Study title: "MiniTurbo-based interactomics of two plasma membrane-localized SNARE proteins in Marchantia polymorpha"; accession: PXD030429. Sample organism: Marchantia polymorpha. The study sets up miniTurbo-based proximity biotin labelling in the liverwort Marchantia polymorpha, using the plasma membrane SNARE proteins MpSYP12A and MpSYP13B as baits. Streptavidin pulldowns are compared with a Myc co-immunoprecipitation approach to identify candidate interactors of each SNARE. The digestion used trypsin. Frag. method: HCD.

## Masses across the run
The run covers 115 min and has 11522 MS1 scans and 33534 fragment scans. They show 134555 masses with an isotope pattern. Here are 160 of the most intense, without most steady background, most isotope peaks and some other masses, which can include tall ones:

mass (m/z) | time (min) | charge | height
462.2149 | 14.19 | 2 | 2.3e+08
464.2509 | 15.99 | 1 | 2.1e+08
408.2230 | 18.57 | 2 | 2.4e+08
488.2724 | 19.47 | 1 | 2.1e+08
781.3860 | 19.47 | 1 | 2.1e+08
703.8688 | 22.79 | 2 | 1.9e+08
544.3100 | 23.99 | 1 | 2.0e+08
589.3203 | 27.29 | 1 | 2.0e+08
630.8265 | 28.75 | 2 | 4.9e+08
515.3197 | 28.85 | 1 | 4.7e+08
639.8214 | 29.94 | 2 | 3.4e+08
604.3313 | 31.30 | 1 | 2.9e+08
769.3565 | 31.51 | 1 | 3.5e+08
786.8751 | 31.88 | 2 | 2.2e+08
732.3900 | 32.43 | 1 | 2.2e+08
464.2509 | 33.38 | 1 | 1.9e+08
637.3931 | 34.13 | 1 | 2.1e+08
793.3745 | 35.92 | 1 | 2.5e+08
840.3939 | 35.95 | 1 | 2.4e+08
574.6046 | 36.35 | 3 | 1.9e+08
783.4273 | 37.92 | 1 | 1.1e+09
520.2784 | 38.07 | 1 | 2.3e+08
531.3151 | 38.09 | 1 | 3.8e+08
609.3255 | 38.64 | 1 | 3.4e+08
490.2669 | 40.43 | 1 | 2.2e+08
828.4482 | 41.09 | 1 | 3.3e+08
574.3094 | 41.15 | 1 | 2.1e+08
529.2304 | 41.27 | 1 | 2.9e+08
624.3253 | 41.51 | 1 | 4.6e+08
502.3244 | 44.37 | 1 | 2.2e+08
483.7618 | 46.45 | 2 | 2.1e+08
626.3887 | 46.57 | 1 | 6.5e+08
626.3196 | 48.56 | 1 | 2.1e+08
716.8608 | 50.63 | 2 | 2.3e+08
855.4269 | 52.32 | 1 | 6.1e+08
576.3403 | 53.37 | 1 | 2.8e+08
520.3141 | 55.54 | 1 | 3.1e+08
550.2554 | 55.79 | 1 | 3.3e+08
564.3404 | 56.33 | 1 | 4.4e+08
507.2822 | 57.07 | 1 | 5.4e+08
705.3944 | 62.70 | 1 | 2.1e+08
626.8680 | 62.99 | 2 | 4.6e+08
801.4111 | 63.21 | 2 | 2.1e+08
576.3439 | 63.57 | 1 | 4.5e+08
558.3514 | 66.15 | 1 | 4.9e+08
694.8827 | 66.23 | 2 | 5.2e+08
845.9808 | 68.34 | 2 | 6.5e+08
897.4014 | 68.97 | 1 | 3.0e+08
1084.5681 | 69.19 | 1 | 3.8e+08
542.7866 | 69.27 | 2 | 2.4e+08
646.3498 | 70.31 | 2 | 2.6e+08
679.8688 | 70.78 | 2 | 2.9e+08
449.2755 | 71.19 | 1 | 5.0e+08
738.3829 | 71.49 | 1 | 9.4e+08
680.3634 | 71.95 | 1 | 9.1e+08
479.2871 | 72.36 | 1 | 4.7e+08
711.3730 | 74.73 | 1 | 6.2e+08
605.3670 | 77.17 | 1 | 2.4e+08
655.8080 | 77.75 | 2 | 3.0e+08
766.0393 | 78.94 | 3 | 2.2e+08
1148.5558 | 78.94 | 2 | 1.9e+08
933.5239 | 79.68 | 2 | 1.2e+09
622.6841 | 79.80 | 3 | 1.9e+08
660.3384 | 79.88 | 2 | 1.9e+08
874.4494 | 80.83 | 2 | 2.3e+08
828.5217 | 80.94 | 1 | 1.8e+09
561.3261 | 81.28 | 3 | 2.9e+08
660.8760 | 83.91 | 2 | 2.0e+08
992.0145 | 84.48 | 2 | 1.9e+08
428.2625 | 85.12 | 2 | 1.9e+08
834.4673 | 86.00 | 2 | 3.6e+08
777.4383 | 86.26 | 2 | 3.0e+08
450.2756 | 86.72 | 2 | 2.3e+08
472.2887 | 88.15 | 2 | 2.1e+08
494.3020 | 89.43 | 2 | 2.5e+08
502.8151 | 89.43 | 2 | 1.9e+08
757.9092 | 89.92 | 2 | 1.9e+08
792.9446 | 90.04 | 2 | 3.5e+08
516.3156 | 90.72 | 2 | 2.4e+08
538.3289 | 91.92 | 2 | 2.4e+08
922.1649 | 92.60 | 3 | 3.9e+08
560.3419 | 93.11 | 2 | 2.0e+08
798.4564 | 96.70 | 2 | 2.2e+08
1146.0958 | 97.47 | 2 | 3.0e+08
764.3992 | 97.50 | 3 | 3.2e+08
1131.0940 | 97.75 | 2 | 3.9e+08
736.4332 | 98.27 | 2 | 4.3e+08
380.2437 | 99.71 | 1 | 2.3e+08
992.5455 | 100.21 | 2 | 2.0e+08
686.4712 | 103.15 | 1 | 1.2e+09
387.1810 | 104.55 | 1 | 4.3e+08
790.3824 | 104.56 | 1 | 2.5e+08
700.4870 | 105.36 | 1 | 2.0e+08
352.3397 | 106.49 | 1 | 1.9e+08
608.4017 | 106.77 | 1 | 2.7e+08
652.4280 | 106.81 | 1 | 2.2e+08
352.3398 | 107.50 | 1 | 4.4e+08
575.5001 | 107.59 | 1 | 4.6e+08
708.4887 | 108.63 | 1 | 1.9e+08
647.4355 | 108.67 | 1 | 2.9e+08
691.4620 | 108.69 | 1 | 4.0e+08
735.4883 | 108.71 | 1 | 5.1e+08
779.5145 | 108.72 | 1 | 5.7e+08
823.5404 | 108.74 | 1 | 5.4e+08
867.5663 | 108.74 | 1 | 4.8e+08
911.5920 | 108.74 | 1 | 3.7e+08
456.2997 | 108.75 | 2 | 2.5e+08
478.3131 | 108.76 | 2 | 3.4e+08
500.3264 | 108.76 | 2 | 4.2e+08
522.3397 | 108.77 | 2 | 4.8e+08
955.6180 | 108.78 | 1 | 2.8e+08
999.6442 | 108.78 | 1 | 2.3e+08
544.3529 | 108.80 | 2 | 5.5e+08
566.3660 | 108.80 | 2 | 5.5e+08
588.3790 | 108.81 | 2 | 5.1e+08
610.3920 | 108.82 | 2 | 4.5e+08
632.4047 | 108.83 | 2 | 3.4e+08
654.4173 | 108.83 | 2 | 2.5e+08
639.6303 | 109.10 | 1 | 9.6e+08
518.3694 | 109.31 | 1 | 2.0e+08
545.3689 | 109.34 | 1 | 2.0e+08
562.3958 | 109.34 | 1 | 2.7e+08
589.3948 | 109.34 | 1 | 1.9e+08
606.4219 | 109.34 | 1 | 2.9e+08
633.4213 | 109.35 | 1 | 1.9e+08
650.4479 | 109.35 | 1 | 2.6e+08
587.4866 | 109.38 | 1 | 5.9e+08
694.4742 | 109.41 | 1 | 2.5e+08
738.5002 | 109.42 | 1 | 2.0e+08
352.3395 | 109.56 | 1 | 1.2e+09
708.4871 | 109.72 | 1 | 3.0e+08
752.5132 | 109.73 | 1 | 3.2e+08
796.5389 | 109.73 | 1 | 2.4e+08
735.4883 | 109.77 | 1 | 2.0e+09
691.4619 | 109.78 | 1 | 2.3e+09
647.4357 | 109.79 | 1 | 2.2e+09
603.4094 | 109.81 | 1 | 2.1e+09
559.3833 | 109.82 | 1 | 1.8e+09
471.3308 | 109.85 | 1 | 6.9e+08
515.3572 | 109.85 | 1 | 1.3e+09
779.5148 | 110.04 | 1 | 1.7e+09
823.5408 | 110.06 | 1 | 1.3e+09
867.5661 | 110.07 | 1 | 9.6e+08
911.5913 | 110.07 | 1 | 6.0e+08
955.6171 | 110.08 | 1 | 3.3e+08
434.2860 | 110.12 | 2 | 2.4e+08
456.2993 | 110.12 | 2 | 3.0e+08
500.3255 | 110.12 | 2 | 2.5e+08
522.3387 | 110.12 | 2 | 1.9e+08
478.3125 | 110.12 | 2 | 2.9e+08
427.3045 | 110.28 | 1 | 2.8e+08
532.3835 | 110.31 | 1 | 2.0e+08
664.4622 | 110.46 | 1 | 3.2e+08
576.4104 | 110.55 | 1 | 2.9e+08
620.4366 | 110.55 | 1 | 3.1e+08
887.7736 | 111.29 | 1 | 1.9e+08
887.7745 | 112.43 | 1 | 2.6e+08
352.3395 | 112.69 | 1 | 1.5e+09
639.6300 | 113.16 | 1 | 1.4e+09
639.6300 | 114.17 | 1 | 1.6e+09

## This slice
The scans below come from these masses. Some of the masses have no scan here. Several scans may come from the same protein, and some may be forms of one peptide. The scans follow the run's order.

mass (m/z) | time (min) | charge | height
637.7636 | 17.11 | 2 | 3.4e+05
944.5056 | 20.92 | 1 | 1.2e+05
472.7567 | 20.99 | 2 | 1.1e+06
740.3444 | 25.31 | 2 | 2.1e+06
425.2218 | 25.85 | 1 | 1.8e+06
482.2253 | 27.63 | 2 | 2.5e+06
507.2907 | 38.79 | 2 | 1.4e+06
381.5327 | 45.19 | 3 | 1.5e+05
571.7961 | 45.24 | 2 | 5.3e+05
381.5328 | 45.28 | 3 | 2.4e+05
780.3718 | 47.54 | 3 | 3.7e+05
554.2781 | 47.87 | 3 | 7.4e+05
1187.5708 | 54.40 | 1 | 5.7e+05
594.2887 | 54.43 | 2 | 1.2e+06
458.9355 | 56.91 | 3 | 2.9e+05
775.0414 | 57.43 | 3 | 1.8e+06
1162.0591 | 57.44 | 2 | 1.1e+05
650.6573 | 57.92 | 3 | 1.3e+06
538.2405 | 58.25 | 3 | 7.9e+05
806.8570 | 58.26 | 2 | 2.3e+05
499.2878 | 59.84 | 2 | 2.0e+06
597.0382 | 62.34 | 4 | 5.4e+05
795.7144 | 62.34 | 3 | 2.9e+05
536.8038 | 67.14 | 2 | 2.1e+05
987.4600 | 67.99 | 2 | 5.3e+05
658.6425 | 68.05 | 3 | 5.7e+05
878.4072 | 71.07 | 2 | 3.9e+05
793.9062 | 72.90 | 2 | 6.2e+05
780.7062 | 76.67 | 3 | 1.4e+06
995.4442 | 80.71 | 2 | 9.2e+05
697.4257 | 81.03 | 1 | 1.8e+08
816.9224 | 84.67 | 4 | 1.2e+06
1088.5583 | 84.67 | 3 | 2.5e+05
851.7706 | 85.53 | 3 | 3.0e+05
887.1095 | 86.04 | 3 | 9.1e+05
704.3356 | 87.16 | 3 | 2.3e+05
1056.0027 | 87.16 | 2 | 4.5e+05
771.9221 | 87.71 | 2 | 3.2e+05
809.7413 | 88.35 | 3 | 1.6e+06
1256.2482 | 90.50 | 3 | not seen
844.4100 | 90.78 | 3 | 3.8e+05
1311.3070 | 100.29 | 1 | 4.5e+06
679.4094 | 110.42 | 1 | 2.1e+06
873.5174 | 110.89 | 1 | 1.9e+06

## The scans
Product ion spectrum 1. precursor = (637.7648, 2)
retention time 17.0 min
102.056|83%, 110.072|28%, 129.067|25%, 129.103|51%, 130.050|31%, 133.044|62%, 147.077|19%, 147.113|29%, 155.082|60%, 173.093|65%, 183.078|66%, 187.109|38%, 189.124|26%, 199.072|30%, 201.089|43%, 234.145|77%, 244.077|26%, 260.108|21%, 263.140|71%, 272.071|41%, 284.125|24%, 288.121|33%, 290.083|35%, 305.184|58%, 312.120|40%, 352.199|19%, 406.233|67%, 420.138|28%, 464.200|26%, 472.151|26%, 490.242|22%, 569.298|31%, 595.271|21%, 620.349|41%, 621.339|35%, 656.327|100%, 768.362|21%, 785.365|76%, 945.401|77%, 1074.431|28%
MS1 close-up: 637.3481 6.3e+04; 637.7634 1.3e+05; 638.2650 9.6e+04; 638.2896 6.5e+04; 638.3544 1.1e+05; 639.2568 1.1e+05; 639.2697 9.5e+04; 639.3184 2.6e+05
Ions assigned:
y1 147.113
y2 234.145
y3 305.184
y4 406.233
y5 569.298
y6 656.327
y7 785.365
y8 945.401
y9 1074.431
b2 201.089
y1-H2O 129.103
y8-H2O^2 464.200
b2-H2O 183.078
b3-H2O 312.120
b4-H2O 472.151
a1 102.056
a2 173.093
EC(+57.02)-H2O internal 272.071
EC(+57.02) internal 290.083
Imm-C(cam) 133.044
Peptide: EAEC(+57.02)ESYTASK
Probability correct: 0.99

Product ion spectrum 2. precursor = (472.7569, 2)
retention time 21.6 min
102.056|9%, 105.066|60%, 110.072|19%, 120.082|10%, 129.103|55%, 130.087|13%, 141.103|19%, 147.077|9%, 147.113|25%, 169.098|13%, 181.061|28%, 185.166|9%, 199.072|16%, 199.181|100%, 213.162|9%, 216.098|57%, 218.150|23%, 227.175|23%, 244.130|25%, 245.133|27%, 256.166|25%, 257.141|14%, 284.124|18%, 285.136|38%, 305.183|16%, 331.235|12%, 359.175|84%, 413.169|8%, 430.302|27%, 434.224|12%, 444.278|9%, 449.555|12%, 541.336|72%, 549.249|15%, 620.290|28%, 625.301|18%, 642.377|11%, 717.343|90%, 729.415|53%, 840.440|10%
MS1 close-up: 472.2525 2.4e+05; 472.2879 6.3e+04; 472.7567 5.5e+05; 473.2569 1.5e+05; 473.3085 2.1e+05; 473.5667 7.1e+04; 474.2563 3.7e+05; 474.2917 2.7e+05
Ions assigned:
y1 147.113
y4 444.278
y5 541.336
y6 642.377
y7 729.415
b2 216.098
y1-H2O 129.103
y1-NH3 130.087
y8-NH3 840.440
b2-NH3 199.072
Peptide: SQSTPPSLK
Probability correct: 0.99

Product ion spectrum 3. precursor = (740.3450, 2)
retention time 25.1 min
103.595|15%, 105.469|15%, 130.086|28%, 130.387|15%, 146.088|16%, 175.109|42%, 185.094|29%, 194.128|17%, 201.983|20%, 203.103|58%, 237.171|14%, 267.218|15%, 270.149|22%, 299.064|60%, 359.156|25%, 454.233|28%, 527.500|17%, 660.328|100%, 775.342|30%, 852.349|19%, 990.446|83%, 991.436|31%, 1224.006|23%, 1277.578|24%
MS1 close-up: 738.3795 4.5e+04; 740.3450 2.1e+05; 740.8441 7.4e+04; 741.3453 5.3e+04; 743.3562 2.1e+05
Ions assigned:
y6 660.328
y7 775.342
y9 990.446
y12 1277.578
b2 203.103
y1-NH3 130.086
b2-H2O 185.094
b4-H2O 359.156
a2 175.109
Peptide: TTSSLSQDPTGEEK
Probability correct: 0.90

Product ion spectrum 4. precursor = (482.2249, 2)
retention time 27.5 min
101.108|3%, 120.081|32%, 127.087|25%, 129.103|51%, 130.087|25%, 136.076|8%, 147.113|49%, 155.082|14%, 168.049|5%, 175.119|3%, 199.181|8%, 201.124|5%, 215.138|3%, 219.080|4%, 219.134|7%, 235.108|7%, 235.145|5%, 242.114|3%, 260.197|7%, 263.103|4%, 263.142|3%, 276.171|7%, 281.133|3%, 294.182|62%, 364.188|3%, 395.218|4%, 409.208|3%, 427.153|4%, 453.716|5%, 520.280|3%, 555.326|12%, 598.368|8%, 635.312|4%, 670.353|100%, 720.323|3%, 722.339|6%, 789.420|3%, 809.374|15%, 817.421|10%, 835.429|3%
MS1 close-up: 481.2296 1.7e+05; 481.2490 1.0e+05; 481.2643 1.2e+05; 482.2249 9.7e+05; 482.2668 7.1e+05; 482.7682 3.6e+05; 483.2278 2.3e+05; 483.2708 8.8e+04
Ions assigned:
y1 147.113
y2 260.197
y4 520.280
y5 635.312
y6 722.339
y7 809.374
y8^2 453.716
b2 155.082
b3 242.114
y1-H2O 129.103
y1-NH3 130.087
a2 127.087
Imm-K 101.108
Peptide: GPSSDMELK
Probability correct: 0.99

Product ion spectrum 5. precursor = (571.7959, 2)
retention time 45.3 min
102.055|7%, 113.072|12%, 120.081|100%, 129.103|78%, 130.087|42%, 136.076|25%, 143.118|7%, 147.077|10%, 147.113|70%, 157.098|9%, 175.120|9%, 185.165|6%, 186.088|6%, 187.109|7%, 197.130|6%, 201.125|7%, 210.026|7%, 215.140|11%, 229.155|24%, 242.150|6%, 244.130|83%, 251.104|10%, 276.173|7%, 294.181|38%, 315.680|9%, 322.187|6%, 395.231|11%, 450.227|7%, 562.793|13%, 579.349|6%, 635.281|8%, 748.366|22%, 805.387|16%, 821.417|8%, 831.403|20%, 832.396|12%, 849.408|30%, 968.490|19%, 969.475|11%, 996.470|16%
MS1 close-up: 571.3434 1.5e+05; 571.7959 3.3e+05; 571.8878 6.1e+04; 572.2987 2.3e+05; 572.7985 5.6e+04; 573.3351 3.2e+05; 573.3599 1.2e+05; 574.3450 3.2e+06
Ions assigned:
y1 147.113
y2 294.181
y3 395.231
b5 635.281
b6 748.366
b7 849.408
b8 996.470
y1-H2O 129.103
y1-NH3 130.087
y2-H2O 276.173
y7-H2O 821.417
b7-H2O 831.403
b7-NH3 832.396
a8 968.490
parent-H2O^2 562.793
LT-H2O internal 197.130
SL internal 201.125
LT internal 215.140
Imm-E 102.055
Imm-F 120.081
Peptide: FRDESLTFK
Probability correct: 0.99

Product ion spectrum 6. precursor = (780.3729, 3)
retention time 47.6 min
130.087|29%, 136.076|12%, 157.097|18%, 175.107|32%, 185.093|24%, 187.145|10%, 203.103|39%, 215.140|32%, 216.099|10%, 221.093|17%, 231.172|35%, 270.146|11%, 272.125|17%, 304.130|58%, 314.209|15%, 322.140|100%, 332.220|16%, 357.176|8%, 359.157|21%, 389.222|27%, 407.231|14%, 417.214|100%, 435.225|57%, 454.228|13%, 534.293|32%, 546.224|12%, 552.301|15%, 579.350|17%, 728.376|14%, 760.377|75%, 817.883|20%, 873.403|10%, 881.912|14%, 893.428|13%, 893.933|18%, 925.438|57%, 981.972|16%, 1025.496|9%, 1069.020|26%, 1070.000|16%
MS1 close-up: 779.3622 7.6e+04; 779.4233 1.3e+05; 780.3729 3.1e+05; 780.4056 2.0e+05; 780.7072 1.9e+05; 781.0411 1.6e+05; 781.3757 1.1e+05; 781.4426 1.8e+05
Ions assigned:
y13^2 760.377
y14^2 817.883
y15^2 881.912
y16^2 925.438
y17^2 981.972
y18^2 1025.496
y19^2 1069.020
b2 203.103
y13-CH4SO^2 728.376
y15-NH3^2 873.403
b2-H2O 185.093
b3-H2O 272.125
b4-H2O 359.157
a2 175.107
Peptide: TTSSLSQDPTGEEKVM(+15.99)QVTER
Probability correct: 0.90

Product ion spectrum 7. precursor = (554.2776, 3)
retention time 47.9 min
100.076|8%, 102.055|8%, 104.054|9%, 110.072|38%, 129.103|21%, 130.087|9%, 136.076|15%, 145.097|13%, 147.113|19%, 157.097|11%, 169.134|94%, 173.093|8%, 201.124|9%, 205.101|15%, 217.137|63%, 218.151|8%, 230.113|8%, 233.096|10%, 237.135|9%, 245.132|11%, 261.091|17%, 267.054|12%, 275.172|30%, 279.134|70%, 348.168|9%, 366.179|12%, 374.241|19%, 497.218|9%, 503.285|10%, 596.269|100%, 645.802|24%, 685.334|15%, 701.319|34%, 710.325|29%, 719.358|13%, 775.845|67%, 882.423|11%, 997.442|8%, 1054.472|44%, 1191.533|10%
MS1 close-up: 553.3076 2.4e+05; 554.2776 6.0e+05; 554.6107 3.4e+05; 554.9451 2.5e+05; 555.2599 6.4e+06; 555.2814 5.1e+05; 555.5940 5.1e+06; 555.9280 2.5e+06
Ions assigned:
b2 173.093
a2 145.097
Imm-E 102.055
Peptide: ATSDNAVDIDLGKEGR
Probability correct: 0.60
Likely also present: LMEVHGDYSEEVGAK [z=3] - y1 147.113, y2 218.151, b2 245.132, y3 275.172, y4 374.241, y5 503.285, y7 719.358, y8 882.423, y9 997.442, y10 1054.472, y11 1191.533

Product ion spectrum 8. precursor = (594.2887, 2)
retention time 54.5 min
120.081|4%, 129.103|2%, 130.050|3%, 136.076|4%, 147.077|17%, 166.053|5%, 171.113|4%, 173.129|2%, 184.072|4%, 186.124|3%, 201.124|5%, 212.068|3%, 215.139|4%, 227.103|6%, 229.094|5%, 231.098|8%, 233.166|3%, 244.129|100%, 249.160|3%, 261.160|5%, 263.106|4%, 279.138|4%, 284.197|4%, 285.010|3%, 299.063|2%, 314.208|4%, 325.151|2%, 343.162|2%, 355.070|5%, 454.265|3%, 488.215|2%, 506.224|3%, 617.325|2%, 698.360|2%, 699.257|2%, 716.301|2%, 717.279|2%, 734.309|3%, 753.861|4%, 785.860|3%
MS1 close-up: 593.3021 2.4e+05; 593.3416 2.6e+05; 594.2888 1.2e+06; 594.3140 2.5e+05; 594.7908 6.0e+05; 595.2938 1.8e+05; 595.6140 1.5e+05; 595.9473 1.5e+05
Ions assigned:
y1 147.077
y2 244.129
y4 454.265
y5 617.325
b2 229.094
b7 734.309
y1-NH3 130.050
y2-NH3 227.103
b2-NH3 212.068
b7-H2O 716.301
b7-NH3 717.279
PTGS internal 343.162
PTGSY internal 506.224
Imm-Y 136.076
Peptide: NNPTGSYPLPQ
Probability correct: 0.99

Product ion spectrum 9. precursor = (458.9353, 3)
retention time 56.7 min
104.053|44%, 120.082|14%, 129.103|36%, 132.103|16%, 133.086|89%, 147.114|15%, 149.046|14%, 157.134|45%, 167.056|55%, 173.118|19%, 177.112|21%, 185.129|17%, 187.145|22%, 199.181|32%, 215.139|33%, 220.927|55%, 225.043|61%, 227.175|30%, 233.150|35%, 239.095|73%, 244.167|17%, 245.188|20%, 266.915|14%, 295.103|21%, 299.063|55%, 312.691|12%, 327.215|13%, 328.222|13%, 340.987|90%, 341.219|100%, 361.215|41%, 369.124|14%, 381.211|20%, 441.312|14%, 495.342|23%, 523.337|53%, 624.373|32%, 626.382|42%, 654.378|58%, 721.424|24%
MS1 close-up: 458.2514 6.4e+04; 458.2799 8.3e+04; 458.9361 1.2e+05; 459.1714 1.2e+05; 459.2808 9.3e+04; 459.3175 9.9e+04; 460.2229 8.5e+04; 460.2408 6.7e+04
Ions assigned:
y1 147.114
y2 244.167
y3 341.219
y6 624.373
y6^2 312.691
y7 721.424
y7^2 361.215
b3 327.215
b5 523.337
b6 654.378
y1-H2O 129.103
a5 495.342
a6 626.382
Imm-M 104.053
Peptide: GLRPVMPPSVPPK
Probability correct: 0.99

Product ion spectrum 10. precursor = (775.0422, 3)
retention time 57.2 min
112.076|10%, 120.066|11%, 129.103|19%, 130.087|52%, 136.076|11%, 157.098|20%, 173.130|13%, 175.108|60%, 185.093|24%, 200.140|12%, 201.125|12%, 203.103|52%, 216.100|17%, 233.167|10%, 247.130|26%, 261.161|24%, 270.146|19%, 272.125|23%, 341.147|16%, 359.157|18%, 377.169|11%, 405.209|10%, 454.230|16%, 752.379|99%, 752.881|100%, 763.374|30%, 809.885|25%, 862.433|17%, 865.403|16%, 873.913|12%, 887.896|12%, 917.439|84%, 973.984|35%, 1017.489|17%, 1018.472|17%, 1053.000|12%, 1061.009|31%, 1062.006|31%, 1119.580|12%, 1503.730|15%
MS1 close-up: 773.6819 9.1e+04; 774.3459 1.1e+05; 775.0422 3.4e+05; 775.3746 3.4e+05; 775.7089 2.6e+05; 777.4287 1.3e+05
Relative to scan 6, the neutral mass is about 15.99 Da lighter. Recurring here: that scan's b2. Moved by the same mass, divided by the ion's charge: that scan's y13^2 to 752.379, y14^2 to 809.885, y15^2 to 873.913, y17^2 to 973.984, y18^2 to 1017.489.
Ions assigned:
y3 405.209
y6 763.374
y7 862.433
y9 1119.580
y13 1503.730
y13^2 752.379
y14^2 809.885
y15^2 873.913
y17^2 973.984
y18^2 1017.489
y19^2 1061.009
b2 203.103
b4 377.169
b9 917.439
b10 1018.472
y15-NH3^2 865.403
b2-H2O 185.093
b3-H2O 272.125
b4-H2O 359.157
a2 175.108
SL-CO internal 173.130
SL internal 201.125
SQ internal 216.100
QDP internal 341.147
y13^2 isotope 752.881
Peptide: TTSSLSQDPTGEEKVMQVTER
Probability correct: 0.99

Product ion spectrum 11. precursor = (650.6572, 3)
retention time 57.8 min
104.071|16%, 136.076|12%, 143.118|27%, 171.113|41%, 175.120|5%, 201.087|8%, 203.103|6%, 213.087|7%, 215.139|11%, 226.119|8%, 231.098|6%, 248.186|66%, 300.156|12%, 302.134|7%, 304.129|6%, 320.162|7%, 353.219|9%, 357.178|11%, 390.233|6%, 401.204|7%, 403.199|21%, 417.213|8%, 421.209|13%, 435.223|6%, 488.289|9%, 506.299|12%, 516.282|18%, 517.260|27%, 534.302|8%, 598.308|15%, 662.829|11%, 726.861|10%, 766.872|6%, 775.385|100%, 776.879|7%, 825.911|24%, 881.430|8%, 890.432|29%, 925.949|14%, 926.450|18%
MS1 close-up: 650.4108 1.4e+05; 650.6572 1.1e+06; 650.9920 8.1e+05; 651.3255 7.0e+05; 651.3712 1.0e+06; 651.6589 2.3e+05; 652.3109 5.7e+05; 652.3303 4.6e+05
Ions assigned:
y1 175.120
y6^2 390.233
y10^2 598.308
y11^2 662.829
y12^2 726.861
y13^2 775.385
y14^2 825.911
y15^2 890.432
y16^2 925.949
b2 171.113
b3 300.156
b4 401.204
y13-NH3^2 766.872
y15-H2O^2 881.430
a2 143.118
AE internal 201.087
ET-CO internal 203.103
ET-H2O internal 213.087
PQ internal 226.119
ET internal 231.098
AET internal 302.134
IRTY internal 534.302
Imm-Y 136.076
y16^2 isotope 926.450
Peptide: VAETPQESAEEIRTYAR
Probability correct: 0.99

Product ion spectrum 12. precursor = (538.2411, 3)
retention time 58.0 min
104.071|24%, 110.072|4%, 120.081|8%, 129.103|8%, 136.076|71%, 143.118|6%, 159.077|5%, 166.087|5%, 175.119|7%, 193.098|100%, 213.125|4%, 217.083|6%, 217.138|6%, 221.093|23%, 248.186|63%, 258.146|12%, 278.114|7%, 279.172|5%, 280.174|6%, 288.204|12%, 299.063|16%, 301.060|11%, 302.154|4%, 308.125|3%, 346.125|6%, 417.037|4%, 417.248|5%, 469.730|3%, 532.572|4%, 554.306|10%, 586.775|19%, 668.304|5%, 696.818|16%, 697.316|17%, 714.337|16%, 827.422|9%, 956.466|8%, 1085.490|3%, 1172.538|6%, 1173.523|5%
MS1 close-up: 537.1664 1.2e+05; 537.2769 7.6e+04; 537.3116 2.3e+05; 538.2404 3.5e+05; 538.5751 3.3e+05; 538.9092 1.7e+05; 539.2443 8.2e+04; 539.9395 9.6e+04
Ions assigned:
y1 175.119
y2 288.204
y3 417.248
y4 554.306
y5 714.337
y6 827.422
y7 956.466
y9 1172.538
y9^2 586.775
y10^2 668.304
y11^2 696.818
b2 221.093
b3 278.114
y5-NH3 697.316
y7-H2O^2 469.730
a2 193.098
SE internal 217.083
GYS internal 308.125
SEE internal 346.125
Imm-H 110.072
Imm-Y 136.076
Peptide: GYGYSEEIC(+57.02)HELR
Probability correct: 0.99

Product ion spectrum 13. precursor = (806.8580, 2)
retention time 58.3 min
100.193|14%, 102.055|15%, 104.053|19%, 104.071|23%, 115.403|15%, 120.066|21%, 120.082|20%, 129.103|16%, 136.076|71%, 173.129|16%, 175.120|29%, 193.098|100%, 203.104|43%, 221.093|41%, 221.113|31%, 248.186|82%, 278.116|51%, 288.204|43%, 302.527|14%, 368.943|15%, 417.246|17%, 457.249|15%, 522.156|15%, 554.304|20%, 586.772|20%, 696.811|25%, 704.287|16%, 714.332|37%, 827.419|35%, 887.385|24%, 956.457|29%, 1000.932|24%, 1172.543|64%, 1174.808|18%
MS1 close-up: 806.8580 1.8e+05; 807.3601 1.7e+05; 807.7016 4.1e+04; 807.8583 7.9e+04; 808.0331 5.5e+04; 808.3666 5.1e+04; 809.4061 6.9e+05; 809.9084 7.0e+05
Same neutral mass as scan 12, at another charge and at about the same time. Shared peaks include scan 12's y3, y4, y5, y6, y7, y9, y9^2 and y11^2.
Ions assigned:
y1 175.120
y2 288.204
y3 417.246
y4 554.304
y5 714.332
y6 827.419
y7 956.457
y9 1172.543
y9^2 586.772
y11^2 696.811
b2 221.093
b3 278.116
a2 193.098
Imm-E 102.055
Imm-Y 136.076
Peptide: GYGYSEEIC(+57.02)HELR
Probability correct: 0.99

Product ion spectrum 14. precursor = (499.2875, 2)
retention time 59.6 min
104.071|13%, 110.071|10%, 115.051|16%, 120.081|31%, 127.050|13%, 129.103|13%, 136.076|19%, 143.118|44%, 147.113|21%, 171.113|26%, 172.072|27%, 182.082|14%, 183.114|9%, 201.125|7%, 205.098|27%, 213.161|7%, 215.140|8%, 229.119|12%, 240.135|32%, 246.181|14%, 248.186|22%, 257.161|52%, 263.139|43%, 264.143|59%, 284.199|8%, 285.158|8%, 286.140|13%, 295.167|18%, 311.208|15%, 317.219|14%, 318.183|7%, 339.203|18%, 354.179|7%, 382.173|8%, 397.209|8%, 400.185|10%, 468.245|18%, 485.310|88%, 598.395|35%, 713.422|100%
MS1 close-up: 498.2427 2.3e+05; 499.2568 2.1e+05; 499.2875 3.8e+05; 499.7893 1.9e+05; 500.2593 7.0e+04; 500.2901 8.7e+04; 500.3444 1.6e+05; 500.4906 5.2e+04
Ions assigned:
y1 147.113
y2 246.181
y3 317.219
y5 485.310
y6 598.395
y7 713.422
b2 115.051
b3 172.072
b4 285.158
b5 400.185
y1-H2O 129.103
b5-H2O 382.173
a4 257.161
PAA internal 240.135
GLD internal 286.140
PAAV internal 339.203
DLPA internal 397.209
Peptide: GGGLDLPAAVK
Probability correct: 0.99

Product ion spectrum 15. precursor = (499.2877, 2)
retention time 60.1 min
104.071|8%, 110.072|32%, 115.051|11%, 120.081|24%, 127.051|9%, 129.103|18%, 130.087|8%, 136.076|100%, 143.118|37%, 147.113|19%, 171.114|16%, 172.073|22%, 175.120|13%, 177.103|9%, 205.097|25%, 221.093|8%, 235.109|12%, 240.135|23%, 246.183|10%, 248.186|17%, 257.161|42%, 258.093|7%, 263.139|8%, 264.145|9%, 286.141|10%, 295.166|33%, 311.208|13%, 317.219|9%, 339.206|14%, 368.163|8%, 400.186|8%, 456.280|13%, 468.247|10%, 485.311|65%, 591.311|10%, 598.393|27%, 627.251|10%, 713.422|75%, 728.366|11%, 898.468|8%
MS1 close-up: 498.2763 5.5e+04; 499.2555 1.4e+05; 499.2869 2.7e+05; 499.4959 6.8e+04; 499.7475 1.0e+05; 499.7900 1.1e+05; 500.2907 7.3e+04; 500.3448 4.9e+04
The same precursor as scan 14. Recurring here: that scan's b3, b5, y1, y2, y3, y5, y6 and y7.
Ions assigned:
y1 147.113
y2 246.183
y3 317.219
y5 485.311
y6 598.393
y7 713.422
b2 115.051
b3 172.073
b5 400.186
y1-H2O 129.103
y1-NH3 130.087
PAA internal 240.135
GLD internal 286.141
PAAV internal 339.206
Peptide: GGGLDLPAAVK
Probability correct: 0.99

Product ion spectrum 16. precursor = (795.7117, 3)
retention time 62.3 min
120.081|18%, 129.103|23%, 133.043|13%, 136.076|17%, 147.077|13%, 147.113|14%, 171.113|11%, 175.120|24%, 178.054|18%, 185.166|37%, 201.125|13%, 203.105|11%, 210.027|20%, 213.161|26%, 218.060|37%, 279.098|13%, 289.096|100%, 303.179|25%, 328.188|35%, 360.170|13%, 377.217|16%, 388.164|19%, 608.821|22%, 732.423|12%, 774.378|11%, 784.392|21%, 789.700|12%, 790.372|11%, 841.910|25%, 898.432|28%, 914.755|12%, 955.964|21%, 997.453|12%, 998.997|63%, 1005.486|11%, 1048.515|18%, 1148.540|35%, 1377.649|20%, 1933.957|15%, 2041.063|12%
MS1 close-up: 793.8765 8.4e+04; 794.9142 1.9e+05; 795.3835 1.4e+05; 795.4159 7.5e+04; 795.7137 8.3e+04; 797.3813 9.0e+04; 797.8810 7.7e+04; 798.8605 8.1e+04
Ions assigned:
y1 175.120
y2 303.179
y10^2 608.821
y13^2 784.392
y14^2 841.910
y17^2 998.997
y18^2 1048.515
b2 218.060
b3 289.096
b4 388.164
a1 133.043
a4 360.170
parent-NH3^3 789.700
AV internal 171.113
VDL internal 328.188
Peptide: C(+57.02)GAVSNLDHVDLEGSRELEQR via the M+1 peak
Probability correct: 0.85

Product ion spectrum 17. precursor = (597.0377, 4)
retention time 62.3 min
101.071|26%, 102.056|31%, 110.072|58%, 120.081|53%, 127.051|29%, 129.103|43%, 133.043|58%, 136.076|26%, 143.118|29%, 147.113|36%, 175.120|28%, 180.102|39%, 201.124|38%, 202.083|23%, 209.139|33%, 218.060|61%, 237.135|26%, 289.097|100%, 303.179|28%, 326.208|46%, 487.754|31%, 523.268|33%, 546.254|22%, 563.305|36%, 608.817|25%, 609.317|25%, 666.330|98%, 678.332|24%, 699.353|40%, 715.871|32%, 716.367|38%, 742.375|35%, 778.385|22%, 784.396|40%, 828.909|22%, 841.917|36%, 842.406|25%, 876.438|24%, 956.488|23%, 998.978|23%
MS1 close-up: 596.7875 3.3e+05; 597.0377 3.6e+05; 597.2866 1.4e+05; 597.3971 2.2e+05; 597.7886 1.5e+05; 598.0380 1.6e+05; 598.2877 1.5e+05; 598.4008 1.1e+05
Ions assigned:
y1 175.120
y2 303.179
y8^2 487.754
y10^2 608.817
y11^2 666.330
y12^2 715.871
y13^2 784.396
y13^3 523.268
y14^2 841.917
y17^2 998.978
y18^3 699.353
b2 218.060
b3 289.097
y8-H2O 956.488
a1 133.043
SN internal 202.083
HV-CO internal 209.139
HV internal 237.135
Imm-Q 101.071
Imm-E 102.056
Imm-H 110.072
y10^2 isotope 609.317
y12^2 isotope 716.367
Peptide: C(+57.02)GAVSNLDHVDLEGSRELEQR via the M+1 peak
Probability correct: 0.99

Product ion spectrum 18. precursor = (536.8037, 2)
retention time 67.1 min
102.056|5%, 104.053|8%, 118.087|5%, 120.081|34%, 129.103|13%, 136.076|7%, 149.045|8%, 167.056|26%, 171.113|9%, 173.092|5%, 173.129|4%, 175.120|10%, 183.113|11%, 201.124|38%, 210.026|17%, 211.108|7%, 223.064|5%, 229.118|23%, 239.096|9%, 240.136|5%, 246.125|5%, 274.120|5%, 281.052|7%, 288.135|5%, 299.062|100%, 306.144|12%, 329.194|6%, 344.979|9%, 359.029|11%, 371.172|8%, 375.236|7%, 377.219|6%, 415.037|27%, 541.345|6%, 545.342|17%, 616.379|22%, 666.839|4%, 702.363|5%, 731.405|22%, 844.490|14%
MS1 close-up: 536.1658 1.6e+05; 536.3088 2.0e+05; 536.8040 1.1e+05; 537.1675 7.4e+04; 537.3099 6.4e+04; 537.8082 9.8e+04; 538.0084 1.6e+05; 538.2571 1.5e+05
Ions assigned:
y1 175.120
y3 375.236
y5 545.342
y6 616.379
y7 731.405
y8 844.490
b2 229.118
b2-H2O 211.108
a1 102.056
a2 201.124
Peptide: EVLDAGLLSR
Probability correct: 0.99

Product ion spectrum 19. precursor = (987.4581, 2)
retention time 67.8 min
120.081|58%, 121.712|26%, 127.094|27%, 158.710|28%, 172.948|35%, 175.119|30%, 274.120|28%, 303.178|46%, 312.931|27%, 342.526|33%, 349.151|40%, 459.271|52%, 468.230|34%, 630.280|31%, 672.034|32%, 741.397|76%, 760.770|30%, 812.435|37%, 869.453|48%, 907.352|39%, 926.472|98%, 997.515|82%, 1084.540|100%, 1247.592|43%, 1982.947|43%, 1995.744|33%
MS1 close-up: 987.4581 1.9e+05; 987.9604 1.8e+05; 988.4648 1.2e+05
Ions assigned:
y1 175.119
y3 303.178
y5 459.271
y9 741.397
y10 812.435
y11 869.453
y12 926.472
y13 997.515
y14 1084.540
y15 1247.592
b4 349.151
b3-H2O 274.120
Imm-F 120.081
Peptide: GSFGFGSSYSAGGAGPGAGVGAR
Probability correct: 0.99

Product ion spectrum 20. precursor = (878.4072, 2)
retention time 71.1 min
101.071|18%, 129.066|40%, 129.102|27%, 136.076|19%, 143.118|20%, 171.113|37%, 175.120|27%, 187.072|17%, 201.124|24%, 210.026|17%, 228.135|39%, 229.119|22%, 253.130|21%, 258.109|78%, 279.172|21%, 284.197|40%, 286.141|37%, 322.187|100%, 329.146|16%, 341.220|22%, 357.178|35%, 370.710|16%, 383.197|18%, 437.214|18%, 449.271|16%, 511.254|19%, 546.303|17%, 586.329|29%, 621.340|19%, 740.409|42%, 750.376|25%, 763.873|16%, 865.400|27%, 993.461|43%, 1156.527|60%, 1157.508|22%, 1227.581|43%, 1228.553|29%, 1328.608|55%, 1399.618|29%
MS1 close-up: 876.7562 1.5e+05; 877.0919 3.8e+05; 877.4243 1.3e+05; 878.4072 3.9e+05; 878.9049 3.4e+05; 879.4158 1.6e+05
Ions assigned:
y1 175.120
y2 322.187
y3 437.214
y5 621.340
y6 750.376
y7 865.400
y8 993.461
y9 1156.527
y10 1227.581
y11 1328.608
b2 129.066
b3 258.109
b4 357.178
b6-H2O 511.254
a2 101.071
VA-CO internal 143.118
VA internal 171.113
GE internal 187.072
EV-CO internal 201.124
EV internal 229.119
GEV internal 286.141
Imm-Y 136.076
Peptide: AGEVATAYQDEAIDFR
Probability correct: 0.90

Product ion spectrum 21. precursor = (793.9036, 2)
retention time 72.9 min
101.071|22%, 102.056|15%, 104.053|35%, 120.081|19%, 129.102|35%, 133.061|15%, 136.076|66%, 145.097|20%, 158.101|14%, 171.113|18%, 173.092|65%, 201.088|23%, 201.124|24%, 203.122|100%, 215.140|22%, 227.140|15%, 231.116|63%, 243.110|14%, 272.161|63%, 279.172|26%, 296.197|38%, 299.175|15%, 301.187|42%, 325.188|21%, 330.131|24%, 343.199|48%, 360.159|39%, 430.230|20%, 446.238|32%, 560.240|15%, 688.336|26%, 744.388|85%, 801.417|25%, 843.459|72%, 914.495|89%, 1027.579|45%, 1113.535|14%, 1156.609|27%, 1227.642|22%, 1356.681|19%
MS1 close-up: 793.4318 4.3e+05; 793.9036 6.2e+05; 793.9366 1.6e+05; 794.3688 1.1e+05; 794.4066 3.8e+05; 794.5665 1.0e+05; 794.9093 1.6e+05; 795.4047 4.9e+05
Ions assigned:
y3 301.187
y4 430.230
y7 744.388
y8 843.459
y9 914.495
y10 1027.579
b2 231.116
b3 360.159
b5 560.240
y1-H2O 129.102
y2-NH3 227.140
a2 203.122
AV internal 171.113
EA-CO internal 173.092
EA internal 201.088
EAE internal 330.131
Imm-E 102.056
Imm-M 104.053
Peptide: MVEAELAVSNIEGPK
Probability correct: 0.90

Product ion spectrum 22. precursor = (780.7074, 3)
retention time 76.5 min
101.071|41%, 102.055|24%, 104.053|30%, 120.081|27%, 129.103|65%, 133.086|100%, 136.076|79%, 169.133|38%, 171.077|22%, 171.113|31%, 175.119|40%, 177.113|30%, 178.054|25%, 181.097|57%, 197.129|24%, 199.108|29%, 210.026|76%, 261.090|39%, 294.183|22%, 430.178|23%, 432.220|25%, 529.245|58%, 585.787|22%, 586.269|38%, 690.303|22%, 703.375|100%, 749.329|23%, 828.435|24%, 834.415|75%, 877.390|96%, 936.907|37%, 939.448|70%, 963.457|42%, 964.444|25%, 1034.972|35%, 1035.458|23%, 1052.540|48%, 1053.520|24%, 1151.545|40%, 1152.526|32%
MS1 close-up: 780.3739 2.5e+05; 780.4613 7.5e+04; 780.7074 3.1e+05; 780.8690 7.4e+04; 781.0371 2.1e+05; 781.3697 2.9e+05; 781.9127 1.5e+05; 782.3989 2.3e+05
Ions assigned:
y1 175.119
Imm-Q 101.071
Imm-E 102.055
Imm-M 104.053
Peptide: TTSSLSQDPTGEEKVM(+15.99)QVTER via the M+1 peak
Probability correct: 0.40

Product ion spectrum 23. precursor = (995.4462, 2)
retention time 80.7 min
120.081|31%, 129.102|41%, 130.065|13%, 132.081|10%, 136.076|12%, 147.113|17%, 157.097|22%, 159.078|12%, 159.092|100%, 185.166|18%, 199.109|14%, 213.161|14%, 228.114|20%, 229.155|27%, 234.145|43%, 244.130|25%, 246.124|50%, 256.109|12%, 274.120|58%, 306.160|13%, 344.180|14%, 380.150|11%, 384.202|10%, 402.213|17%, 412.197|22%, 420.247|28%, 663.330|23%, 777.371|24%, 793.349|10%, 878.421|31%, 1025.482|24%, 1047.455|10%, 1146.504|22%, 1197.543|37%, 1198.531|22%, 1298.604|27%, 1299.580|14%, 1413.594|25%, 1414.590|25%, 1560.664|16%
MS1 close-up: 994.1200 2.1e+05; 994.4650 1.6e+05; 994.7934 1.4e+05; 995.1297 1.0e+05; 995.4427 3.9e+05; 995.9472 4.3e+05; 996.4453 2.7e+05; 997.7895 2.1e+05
Ions assigned:
y1 147.113
y2 234.145
y4 420.247
y7 663.330
y8 777.371
y9 878.421
y10 1025.482
y12 1197.543
y13 1298.604
y14 1413.594
y15 1560.664
b2 157.097
b3 244.130
b7 793.349
b4-H2O 412.197
a2 129.102
SW-CO internal 246.124
SW-H2O internal 256.109
SW internal 274.120
Imm-F 120.081
Imm-W 159.092
y14 isotope 1414.590
Peptide: GVSWFDTGDFTNGGESVSK
Probability correct: 0.99

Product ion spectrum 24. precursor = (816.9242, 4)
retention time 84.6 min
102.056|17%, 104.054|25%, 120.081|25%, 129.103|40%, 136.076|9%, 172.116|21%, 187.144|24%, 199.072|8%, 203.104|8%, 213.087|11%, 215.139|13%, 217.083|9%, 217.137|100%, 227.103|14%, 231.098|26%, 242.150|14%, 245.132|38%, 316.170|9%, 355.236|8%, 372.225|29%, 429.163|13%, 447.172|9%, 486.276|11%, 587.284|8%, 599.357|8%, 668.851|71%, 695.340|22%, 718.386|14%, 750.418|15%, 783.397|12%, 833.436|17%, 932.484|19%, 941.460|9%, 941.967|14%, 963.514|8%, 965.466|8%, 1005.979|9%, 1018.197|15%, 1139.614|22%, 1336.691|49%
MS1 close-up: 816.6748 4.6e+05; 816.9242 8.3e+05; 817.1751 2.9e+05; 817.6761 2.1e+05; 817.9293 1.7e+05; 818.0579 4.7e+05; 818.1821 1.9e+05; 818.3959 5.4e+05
Ions assigned:
y3 372.225
y6 750.418
y8 963.514
y11 1336.691
y11^2 668.851
y12^2 718.386
y14^2 833.436
y16^2 941.460
y17^2 1005.979
b2 245.132
b3 316.170
b5 486.276
b6 599.357
b11 1139.614
y1-H2O 129.103
y4-NH3^2 242.150
a2 217.137
ES-H2O internal 199.072
ET-CO internal 203.104
PD internal 213.087
ES internal 217.083
PE internal 227.103
ET internal 231.098
LAGL internal 355.236
ESET internal 447.172
PEFNV internal 587.284
Imm-E 102.056
Imm-M 104.054
Imm-F 120.081
Imm-Y 136.076
y16^2 isotope 941.967
Peptide: MLAGLLKPDEALESETEVPEFNVSYKPQK via the M+2 peak
Probability correct: 0.90

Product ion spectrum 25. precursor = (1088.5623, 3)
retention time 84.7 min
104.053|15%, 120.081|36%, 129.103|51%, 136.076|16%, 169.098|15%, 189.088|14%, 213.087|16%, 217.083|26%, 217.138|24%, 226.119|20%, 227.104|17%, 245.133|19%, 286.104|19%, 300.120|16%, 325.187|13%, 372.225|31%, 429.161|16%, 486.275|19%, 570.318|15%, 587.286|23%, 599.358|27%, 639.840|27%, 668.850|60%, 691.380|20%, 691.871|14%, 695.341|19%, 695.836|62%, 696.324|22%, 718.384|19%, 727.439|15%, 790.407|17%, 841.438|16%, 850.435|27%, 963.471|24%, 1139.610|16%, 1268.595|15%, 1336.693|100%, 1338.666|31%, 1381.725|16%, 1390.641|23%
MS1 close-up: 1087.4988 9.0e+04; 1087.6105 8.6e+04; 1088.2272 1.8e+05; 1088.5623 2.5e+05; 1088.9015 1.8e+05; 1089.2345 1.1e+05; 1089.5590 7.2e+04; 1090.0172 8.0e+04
Ions assigned:
y3 372.225
y11 1336.693
y11^2 668.850
y12^2 718.384
y22^2 1268.595
b2 245.133
b5 486.275
b6 599.358
b11 1139.610
b11^2 570.318
b13 1381.725
b13^2 691.380
y1-H2O 129.103
b15-H2O^2 790.407
b16-NH3^2 841.438
a2 217.138
ES-CO internal 189.088
PD internal 213.087
ES internal 217.083
PQ internal 226.119
PE internal 227.104
PEFNV internal 587.286
Imm-M 104.053
Imm-F 120.081
Imm-Y 136.076
Peptide: MLAGLLKPDEALESETEVPEFNVSYKPQK via the M+1 peak
Probability correct: 0.90

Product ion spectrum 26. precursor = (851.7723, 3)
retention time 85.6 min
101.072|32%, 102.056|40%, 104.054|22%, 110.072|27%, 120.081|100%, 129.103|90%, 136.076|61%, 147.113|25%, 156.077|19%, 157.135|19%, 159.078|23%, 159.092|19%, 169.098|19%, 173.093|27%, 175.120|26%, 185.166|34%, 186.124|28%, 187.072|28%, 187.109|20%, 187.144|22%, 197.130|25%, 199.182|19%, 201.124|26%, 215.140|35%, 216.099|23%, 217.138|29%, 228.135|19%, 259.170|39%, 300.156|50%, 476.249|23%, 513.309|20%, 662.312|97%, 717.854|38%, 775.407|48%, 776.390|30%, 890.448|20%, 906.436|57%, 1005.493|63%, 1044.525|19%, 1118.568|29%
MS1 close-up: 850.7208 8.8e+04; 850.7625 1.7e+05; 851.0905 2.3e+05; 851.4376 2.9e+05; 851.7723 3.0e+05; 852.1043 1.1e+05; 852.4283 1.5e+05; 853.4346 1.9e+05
Ions assigned:
y1 147.113
y5 476.249
y7 662.312
y8 775.407
y9 906.436
y10 1005.493
y11 1118.568
b2 215.140
b8 890.448
b13^2 717.854
y1-H2O 129.103
y2-H2O 186.124
y2-NH3 187.109
y4-NH3^2 173.093
b2-H2O 197.130
a2 187.144
GT internal 159.078
EG internal 187.072
TV internal 201.124
SQ internal 216.099
LGE internal 300.156
Imm-Q 101.072
Imm-E 102.056
Imm-M 104.054
Imm-F 120.081
Peptide: LTVKEGDFTDSQIIVMLGENGTGK via the M+1 peak
Probability correct: 0.90

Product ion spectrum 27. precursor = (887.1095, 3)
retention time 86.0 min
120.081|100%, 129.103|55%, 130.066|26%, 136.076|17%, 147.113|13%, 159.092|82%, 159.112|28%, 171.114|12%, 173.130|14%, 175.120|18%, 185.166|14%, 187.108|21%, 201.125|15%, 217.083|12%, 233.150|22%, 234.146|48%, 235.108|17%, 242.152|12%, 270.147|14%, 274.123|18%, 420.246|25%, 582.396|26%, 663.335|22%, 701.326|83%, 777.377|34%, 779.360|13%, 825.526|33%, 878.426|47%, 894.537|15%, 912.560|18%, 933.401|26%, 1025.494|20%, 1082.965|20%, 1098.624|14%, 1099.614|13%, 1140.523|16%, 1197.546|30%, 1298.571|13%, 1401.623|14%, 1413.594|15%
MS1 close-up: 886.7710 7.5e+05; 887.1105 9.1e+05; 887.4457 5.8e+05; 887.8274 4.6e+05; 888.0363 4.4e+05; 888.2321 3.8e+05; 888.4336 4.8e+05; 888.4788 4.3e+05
Ions assigned:
y1 147.113
y2 234.146
y4 420.246
y7 663.335
y8 777.377
y9 878.426
y10 1025.494
y11 1140.523
y12 1197.546
y13 1298.571
b5 582.396
b8 825.526
b9 912.560
b10 1098.624
y1-H2O 129.103
b9-H2O 894.537
VS-CO internal 159.112
IS-CO internal 173.130
VS internal 187.108
IS internal 201.125
DT internal 217.083
QL internal 242.152
Imm-F 120.081
Imm-W 159.092
Peptide: KVQLISGVSWFDTGDFTNGGESVSK via the M+1 peak
Probability correct: 0.99

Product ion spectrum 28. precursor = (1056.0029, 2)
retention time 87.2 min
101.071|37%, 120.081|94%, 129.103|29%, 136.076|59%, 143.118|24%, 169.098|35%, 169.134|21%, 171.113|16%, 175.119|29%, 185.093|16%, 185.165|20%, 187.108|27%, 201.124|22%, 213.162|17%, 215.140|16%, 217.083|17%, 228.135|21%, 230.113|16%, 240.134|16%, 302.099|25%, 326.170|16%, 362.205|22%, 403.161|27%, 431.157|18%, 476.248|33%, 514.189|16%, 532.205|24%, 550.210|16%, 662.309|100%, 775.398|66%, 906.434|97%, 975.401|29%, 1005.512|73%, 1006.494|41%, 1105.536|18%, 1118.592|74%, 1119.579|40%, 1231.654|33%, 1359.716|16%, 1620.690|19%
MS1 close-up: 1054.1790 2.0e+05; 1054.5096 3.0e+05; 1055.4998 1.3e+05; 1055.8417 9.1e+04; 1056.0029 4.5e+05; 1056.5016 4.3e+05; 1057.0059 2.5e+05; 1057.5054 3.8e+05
Ions assigned:
y4 362.205
y5 476.248
y7 662.309
y8 775.398
y9 906.434
y10 1005.512
y11 1118.592
y12 1231.654
y13 1359.716
b3 302.099
b5 550.210
y1-H2O 129.103
y2-NH3 187.108
b4-H2O 431.157
b5-H2O 532.205
b9-H2O 975.401
LG-CO internal 143.118
LG internal 171.113
IV-CO internal 185.165
IV internal 213.162
TD internal 217.083
Imm-Q 101.071
Imm-F 120.081
Peptide: EGDFTDSQIIVMLGENGTGK
Probability correct: 0.99

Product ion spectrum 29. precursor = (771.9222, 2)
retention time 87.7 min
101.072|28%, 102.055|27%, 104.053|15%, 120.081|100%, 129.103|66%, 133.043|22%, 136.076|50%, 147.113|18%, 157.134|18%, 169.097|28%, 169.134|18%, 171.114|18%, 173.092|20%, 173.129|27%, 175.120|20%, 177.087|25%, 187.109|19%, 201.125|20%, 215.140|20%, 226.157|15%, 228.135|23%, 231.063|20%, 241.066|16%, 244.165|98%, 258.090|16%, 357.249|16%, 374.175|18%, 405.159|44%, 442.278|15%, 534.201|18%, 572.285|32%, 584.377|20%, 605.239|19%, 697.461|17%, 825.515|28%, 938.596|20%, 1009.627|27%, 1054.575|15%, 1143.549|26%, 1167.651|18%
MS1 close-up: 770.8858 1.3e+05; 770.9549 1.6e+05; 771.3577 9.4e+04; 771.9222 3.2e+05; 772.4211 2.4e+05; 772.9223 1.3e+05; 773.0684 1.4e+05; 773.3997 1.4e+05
Ions assigned:
y1 147.113
y2 244.165
y3 357.249
y5 584.377
y6 697.461
y7 825.515
y8 938.596
b2 258.090
b3 405.159
b4 534.201
b5 605.239
y1-H2O 129.103
y2-H2O 226.157
a1 133.043
IN internal 228.135
Imm-Q 101.072
Imm-E 102.055
Imm-F 120.081
Peptide: C(+57.02)PFEAIQIINLPK
Probability correct: 0.99

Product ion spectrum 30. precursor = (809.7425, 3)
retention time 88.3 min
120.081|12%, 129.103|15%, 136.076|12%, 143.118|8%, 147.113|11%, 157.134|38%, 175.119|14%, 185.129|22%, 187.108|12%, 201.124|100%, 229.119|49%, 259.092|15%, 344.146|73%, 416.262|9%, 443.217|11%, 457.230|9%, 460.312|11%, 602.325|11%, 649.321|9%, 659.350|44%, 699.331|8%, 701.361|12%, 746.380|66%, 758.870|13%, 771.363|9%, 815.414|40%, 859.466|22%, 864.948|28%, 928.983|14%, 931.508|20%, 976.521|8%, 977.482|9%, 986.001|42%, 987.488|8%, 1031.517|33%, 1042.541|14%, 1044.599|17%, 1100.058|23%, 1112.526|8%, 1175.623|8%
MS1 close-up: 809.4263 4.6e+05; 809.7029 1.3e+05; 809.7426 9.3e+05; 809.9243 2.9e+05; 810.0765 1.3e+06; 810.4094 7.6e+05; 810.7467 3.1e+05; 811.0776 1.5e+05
Ions assigned:
y1 175.119
y3 416.262
y5 602.325
y6 659.350
y7 746.380
y8 859.466
y10 1031.517
y13^2 701.361
y14^2 758.870
y15^2 815.414
y16^2 864.948
y17^2 928.983
y18^2 986.001
y19^2 1042.541
y20^2 1100.058
b2 229.119
b3 344.146
b4 457.230
b6 699.331
b11^2 649.321
y18-NH3^2 977.482
a2 201.124
Peptide: DLDLNQVLDRDVGDLSGGELQR
Probability correct: 0.99

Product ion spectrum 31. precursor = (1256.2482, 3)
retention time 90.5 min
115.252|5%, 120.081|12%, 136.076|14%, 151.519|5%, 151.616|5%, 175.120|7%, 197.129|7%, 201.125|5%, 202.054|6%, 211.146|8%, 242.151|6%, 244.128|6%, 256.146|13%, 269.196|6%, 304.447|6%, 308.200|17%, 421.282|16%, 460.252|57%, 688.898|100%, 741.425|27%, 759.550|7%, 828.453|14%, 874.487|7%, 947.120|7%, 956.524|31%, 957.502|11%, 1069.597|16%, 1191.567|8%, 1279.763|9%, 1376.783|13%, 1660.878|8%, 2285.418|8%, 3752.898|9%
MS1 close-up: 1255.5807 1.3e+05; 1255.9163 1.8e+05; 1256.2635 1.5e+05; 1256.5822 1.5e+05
Ions assigned:
y1 175.120
y4 460.252
y7 741.425
y8 828.453
y10 956.524
y11 1069.597
y14 1376.783
y14^2 688.898
PI internal 211.146
IGA internal 242.151
PPII internal 421.282
Imm-Y 136.076
Peptide: TGSDYMDTSMSNGGNGLDSQSPWPPIIGASPALPSTR via the M+2 peak
Probability correct: 0.50

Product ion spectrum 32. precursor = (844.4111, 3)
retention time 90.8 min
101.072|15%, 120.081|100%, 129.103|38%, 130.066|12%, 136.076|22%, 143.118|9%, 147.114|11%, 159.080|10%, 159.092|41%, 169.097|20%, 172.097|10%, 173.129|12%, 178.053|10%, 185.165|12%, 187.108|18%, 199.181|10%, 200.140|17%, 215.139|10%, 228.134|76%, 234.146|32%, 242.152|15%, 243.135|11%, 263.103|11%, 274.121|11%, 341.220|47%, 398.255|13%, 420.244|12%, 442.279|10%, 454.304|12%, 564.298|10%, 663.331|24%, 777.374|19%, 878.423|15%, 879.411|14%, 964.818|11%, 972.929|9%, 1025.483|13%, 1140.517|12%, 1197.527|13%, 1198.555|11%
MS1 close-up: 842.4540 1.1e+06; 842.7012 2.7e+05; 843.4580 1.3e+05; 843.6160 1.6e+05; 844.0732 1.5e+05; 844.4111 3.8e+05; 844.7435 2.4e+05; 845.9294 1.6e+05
Ions assigned:
y1 147.114
y2 234.146
y4 420.244
y7 663.331
y8 777.374
y9 878.423
y10 1025.483
y11 1140.517
y12 1197.527
b2 228.134
b3 341.220
b4 454.304
y1-H2O 129.103
a2 200.140
VS-H2O internal 169.097
VS internal 187.108
QL internal 242.152
FD internal 263.103
SW internal 274.121
Imm-Q 101.072
Imm-F 120.081
Imm-W 159.092
Peptide: VQLISGVSWFDTGDFTNGGESVSK via the M+1 peak
Probability correct: 0.99

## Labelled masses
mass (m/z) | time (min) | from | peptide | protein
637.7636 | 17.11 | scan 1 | EAEC(+57.02)ESYTASK | Uncharacterized protein (A0A176VD77)
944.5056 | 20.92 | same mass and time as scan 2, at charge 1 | SQSTPPSLK | Protein kinase domain-containing protein (A0AAF6C0B8)
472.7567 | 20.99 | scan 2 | SQSTPPSLK | Protein kinase domain-containing protein (A0AAF6C0B8)
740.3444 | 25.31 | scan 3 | TTSSLSQDPTGEEK | Protein kinase domain-containing protein (A0AAF6C0B8)
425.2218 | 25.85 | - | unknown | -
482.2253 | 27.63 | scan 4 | GPSSDMELK | Protein kinase domain-containing protein (A0AAF6C0B8)
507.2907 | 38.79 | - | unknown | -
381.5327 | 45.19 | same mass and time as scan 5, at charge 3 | FRDESLTFK | ABC transporter E family member 2 (A0A176VNR2)
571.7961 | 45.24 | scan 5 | FRDESLTFK | ABC transporter E family member 2 (A0A176VNR2)
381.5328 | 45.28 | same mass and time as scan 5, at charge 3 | FRDESLTFK | ABC transporter E family member 2 (A0A176VNR2)
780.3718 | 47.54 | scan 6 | TTSSLSQDPTGEEKVM(+15.99)QVTER | Protein kinase domain-containing protein (A0AAF6C0B8)
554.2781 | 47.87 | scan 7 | ATSDNAVDIDLGKEGR (uncertain) | FHA domain-containing protein (A0AAF6AM67), if the peptide is right
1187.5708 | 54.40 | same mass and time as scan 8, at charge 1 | NNPTGSYPLPQ | Protein kinase domain-containing protein (A0AAF6C0B8)
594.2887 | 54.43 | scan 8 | NNPTGSYPLPQ | Protein kinase domain-containing protein (A0AAF6C0B8)
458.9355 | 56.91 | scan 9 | GLRPVMPPSVPPK | Protein kinase domain-containing protein (A0AAF6C0B8)
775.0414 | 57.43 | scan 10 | TTSSLSQDPTGEEKVMQVTER | Protein kinase domain-containing protein (A0AAF6C0B8)
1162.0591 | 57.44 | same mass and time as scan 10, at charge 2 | TTSSLSQDPTGEEKVMQVTER | Protein kinase domain-containing protein (A0AAF6C0B8)
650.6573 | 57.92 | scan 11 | VAETPQESAEEIRTYAR | ABC transporter E family member 2 (A0A176VNR2)
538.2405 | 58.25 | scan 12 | GYGYSEEIC(+57.02)HELR | Protein kinase domain-containing protein (A0AAF6C0B8)
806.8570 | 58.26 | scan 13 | GYGYSEEIC(+57.02)HELR | Protein kinase domain-containing protein (A0AAF6C0B8)
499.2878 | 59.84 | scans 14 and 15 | GGGLDLPAAVK | Protein kinase domain-containing protein (A0AAF6C0B8)
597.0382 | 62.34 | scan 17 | C(+57.02)GAVSNLDHVDLEGSRELEQR via the M+1 peak | Uncharacterized protein (A0A176VD77)
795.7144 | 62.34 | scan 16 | C(+57.02)GAVSNLDHVDLEGSRELEQR via the M+1 peak | Uncharacterized protein (A0A176VD77)
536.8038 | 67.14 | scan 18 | EVLDAGLLSR | Uncharacterized protein (A0A176VD77)
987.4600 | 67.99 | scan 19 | GSFGFGSSYSAGGAGPGAGVGAR | RanBP2-type domain-containing protein (A0A176VF23)
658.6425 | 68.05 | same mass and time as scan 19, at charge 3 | GSFGFGSSYSAGGAGPGAGVGAR | RanBP2-type domain-containing protein (A0A176VF23)
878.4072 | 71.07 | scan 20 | AGEVATAYQDEAIDFR | FHA domain-containing protein (A0AAF6AM67)
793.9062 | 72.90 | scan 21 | MVEAELAVSNIEGPK | FHA domain-containing protein (A0AAF6AM67)
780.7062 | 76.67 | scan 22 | TTSSLSQDPTGEEKVM(+15.99)QVTER via the M+1 peak (only a guess) | Protein kinase domain-containing protein (A0AAF6C0B8), if the peptide is right
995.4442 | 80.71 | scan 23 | GVSWFDTGDFTNGGESVSK | Protein kinase domain-containing protein (A0AAF6C0B8)
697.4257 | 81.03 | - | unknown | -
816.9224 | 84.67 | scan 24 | MLAGLLKPDEALESETEVPEFNVSYKPQK via the M+2 peak | ABC transporter E family member 2 (A0A176VNR2)
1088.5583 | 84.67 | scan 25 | MLAGLLKPDEALESETEVPEFNVSYKPQK via the M+1 peak | ABC transporter E family member 2 (A0A176VNR2)
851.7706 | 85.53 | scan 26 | LTVKEGDFTDSQIIVMLGENGTGK via the M+1 peak | ABC transporter E family member 2 (A0A176VNR2)
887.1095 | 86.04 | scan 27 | KVQLISGVSWFDTGDFTNGGESVSK via the M+1 peak | Protein kinase domain-containing protein (A0AAF6C0B8)
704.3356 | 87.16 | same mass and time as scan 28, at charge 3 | EGDFTDSQIIVMLGENGTGK | ABC transporter E family member 2 (A0A176VNR2)
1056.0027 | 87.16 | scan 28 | EGDFTDSQIIVMLGENGTGK | ABC transporter E family member 2 (A0A176VNR2)
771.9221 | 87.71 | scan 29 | C(+57.02)PFEAIQIINLPK | ABC transporter E family member 2 (A0A176VNR2)
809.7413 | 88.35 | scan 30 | DLDLNQVLDRDVGDLSGGELQR | ABC transporter E family member 2 (A0A176VNR2)
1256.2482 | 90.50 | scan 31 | TGSDYMDTSMSNGGNGLDSQSPWPPIIGASPALPSTR via the M+2 peak (uncertain) | Protein kinase domain-containing protein (A0AAF6C0B8), if the peptide is right
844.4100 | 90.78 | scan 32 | VQLISGVSWFDTGDFTNGGESVSK via the M+1 peak | Protein kinase domain-containing protein (A0AAF6C0B8)
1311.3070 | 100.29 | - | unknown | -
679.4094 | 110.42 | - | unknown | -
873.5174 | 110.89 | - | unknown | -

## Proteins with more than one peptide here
- Scans 1, 16, 17 and 18: 3 peptides of Uncharacterized protein (AXG93_2396s1010, A0A176VD77). These scans cover residues 265-285, 291-300 and 944-954 of its 1408 residues.
- Scans 2, 3, 4, 6, 8, 9, 10, 12, 13, 14, 15, 23, 27 and 32: 11 peptides of Protein kinase domain-containing protein (Mp_7g16360, A0AAF6C0B8). These scans cover residues 91-111, 114-126, 167-177, 182-206, 244-252, 367-375, 496-506 and 627-639 of its 710 residues. Scans 22 and 31 may belong here too.
- Scans 5, 11, 24, 25, 26, 28, 29 and 30: 7 peptides of ABC transporter E family member 2 (AXG93_242s1020, A0A176VNR2). These scans cover residues 65-77, 203-224, 324-349, 364-387 and 393-421 of its 605 residues.
- Scans 20 and 21: 2 peptides of FHA domain-containing protein (Mp_1g06420, A0AAF6AM67). These scans cover residues 220-234 and 825-840 of its 1143 residues. Scan 7 may belong here too.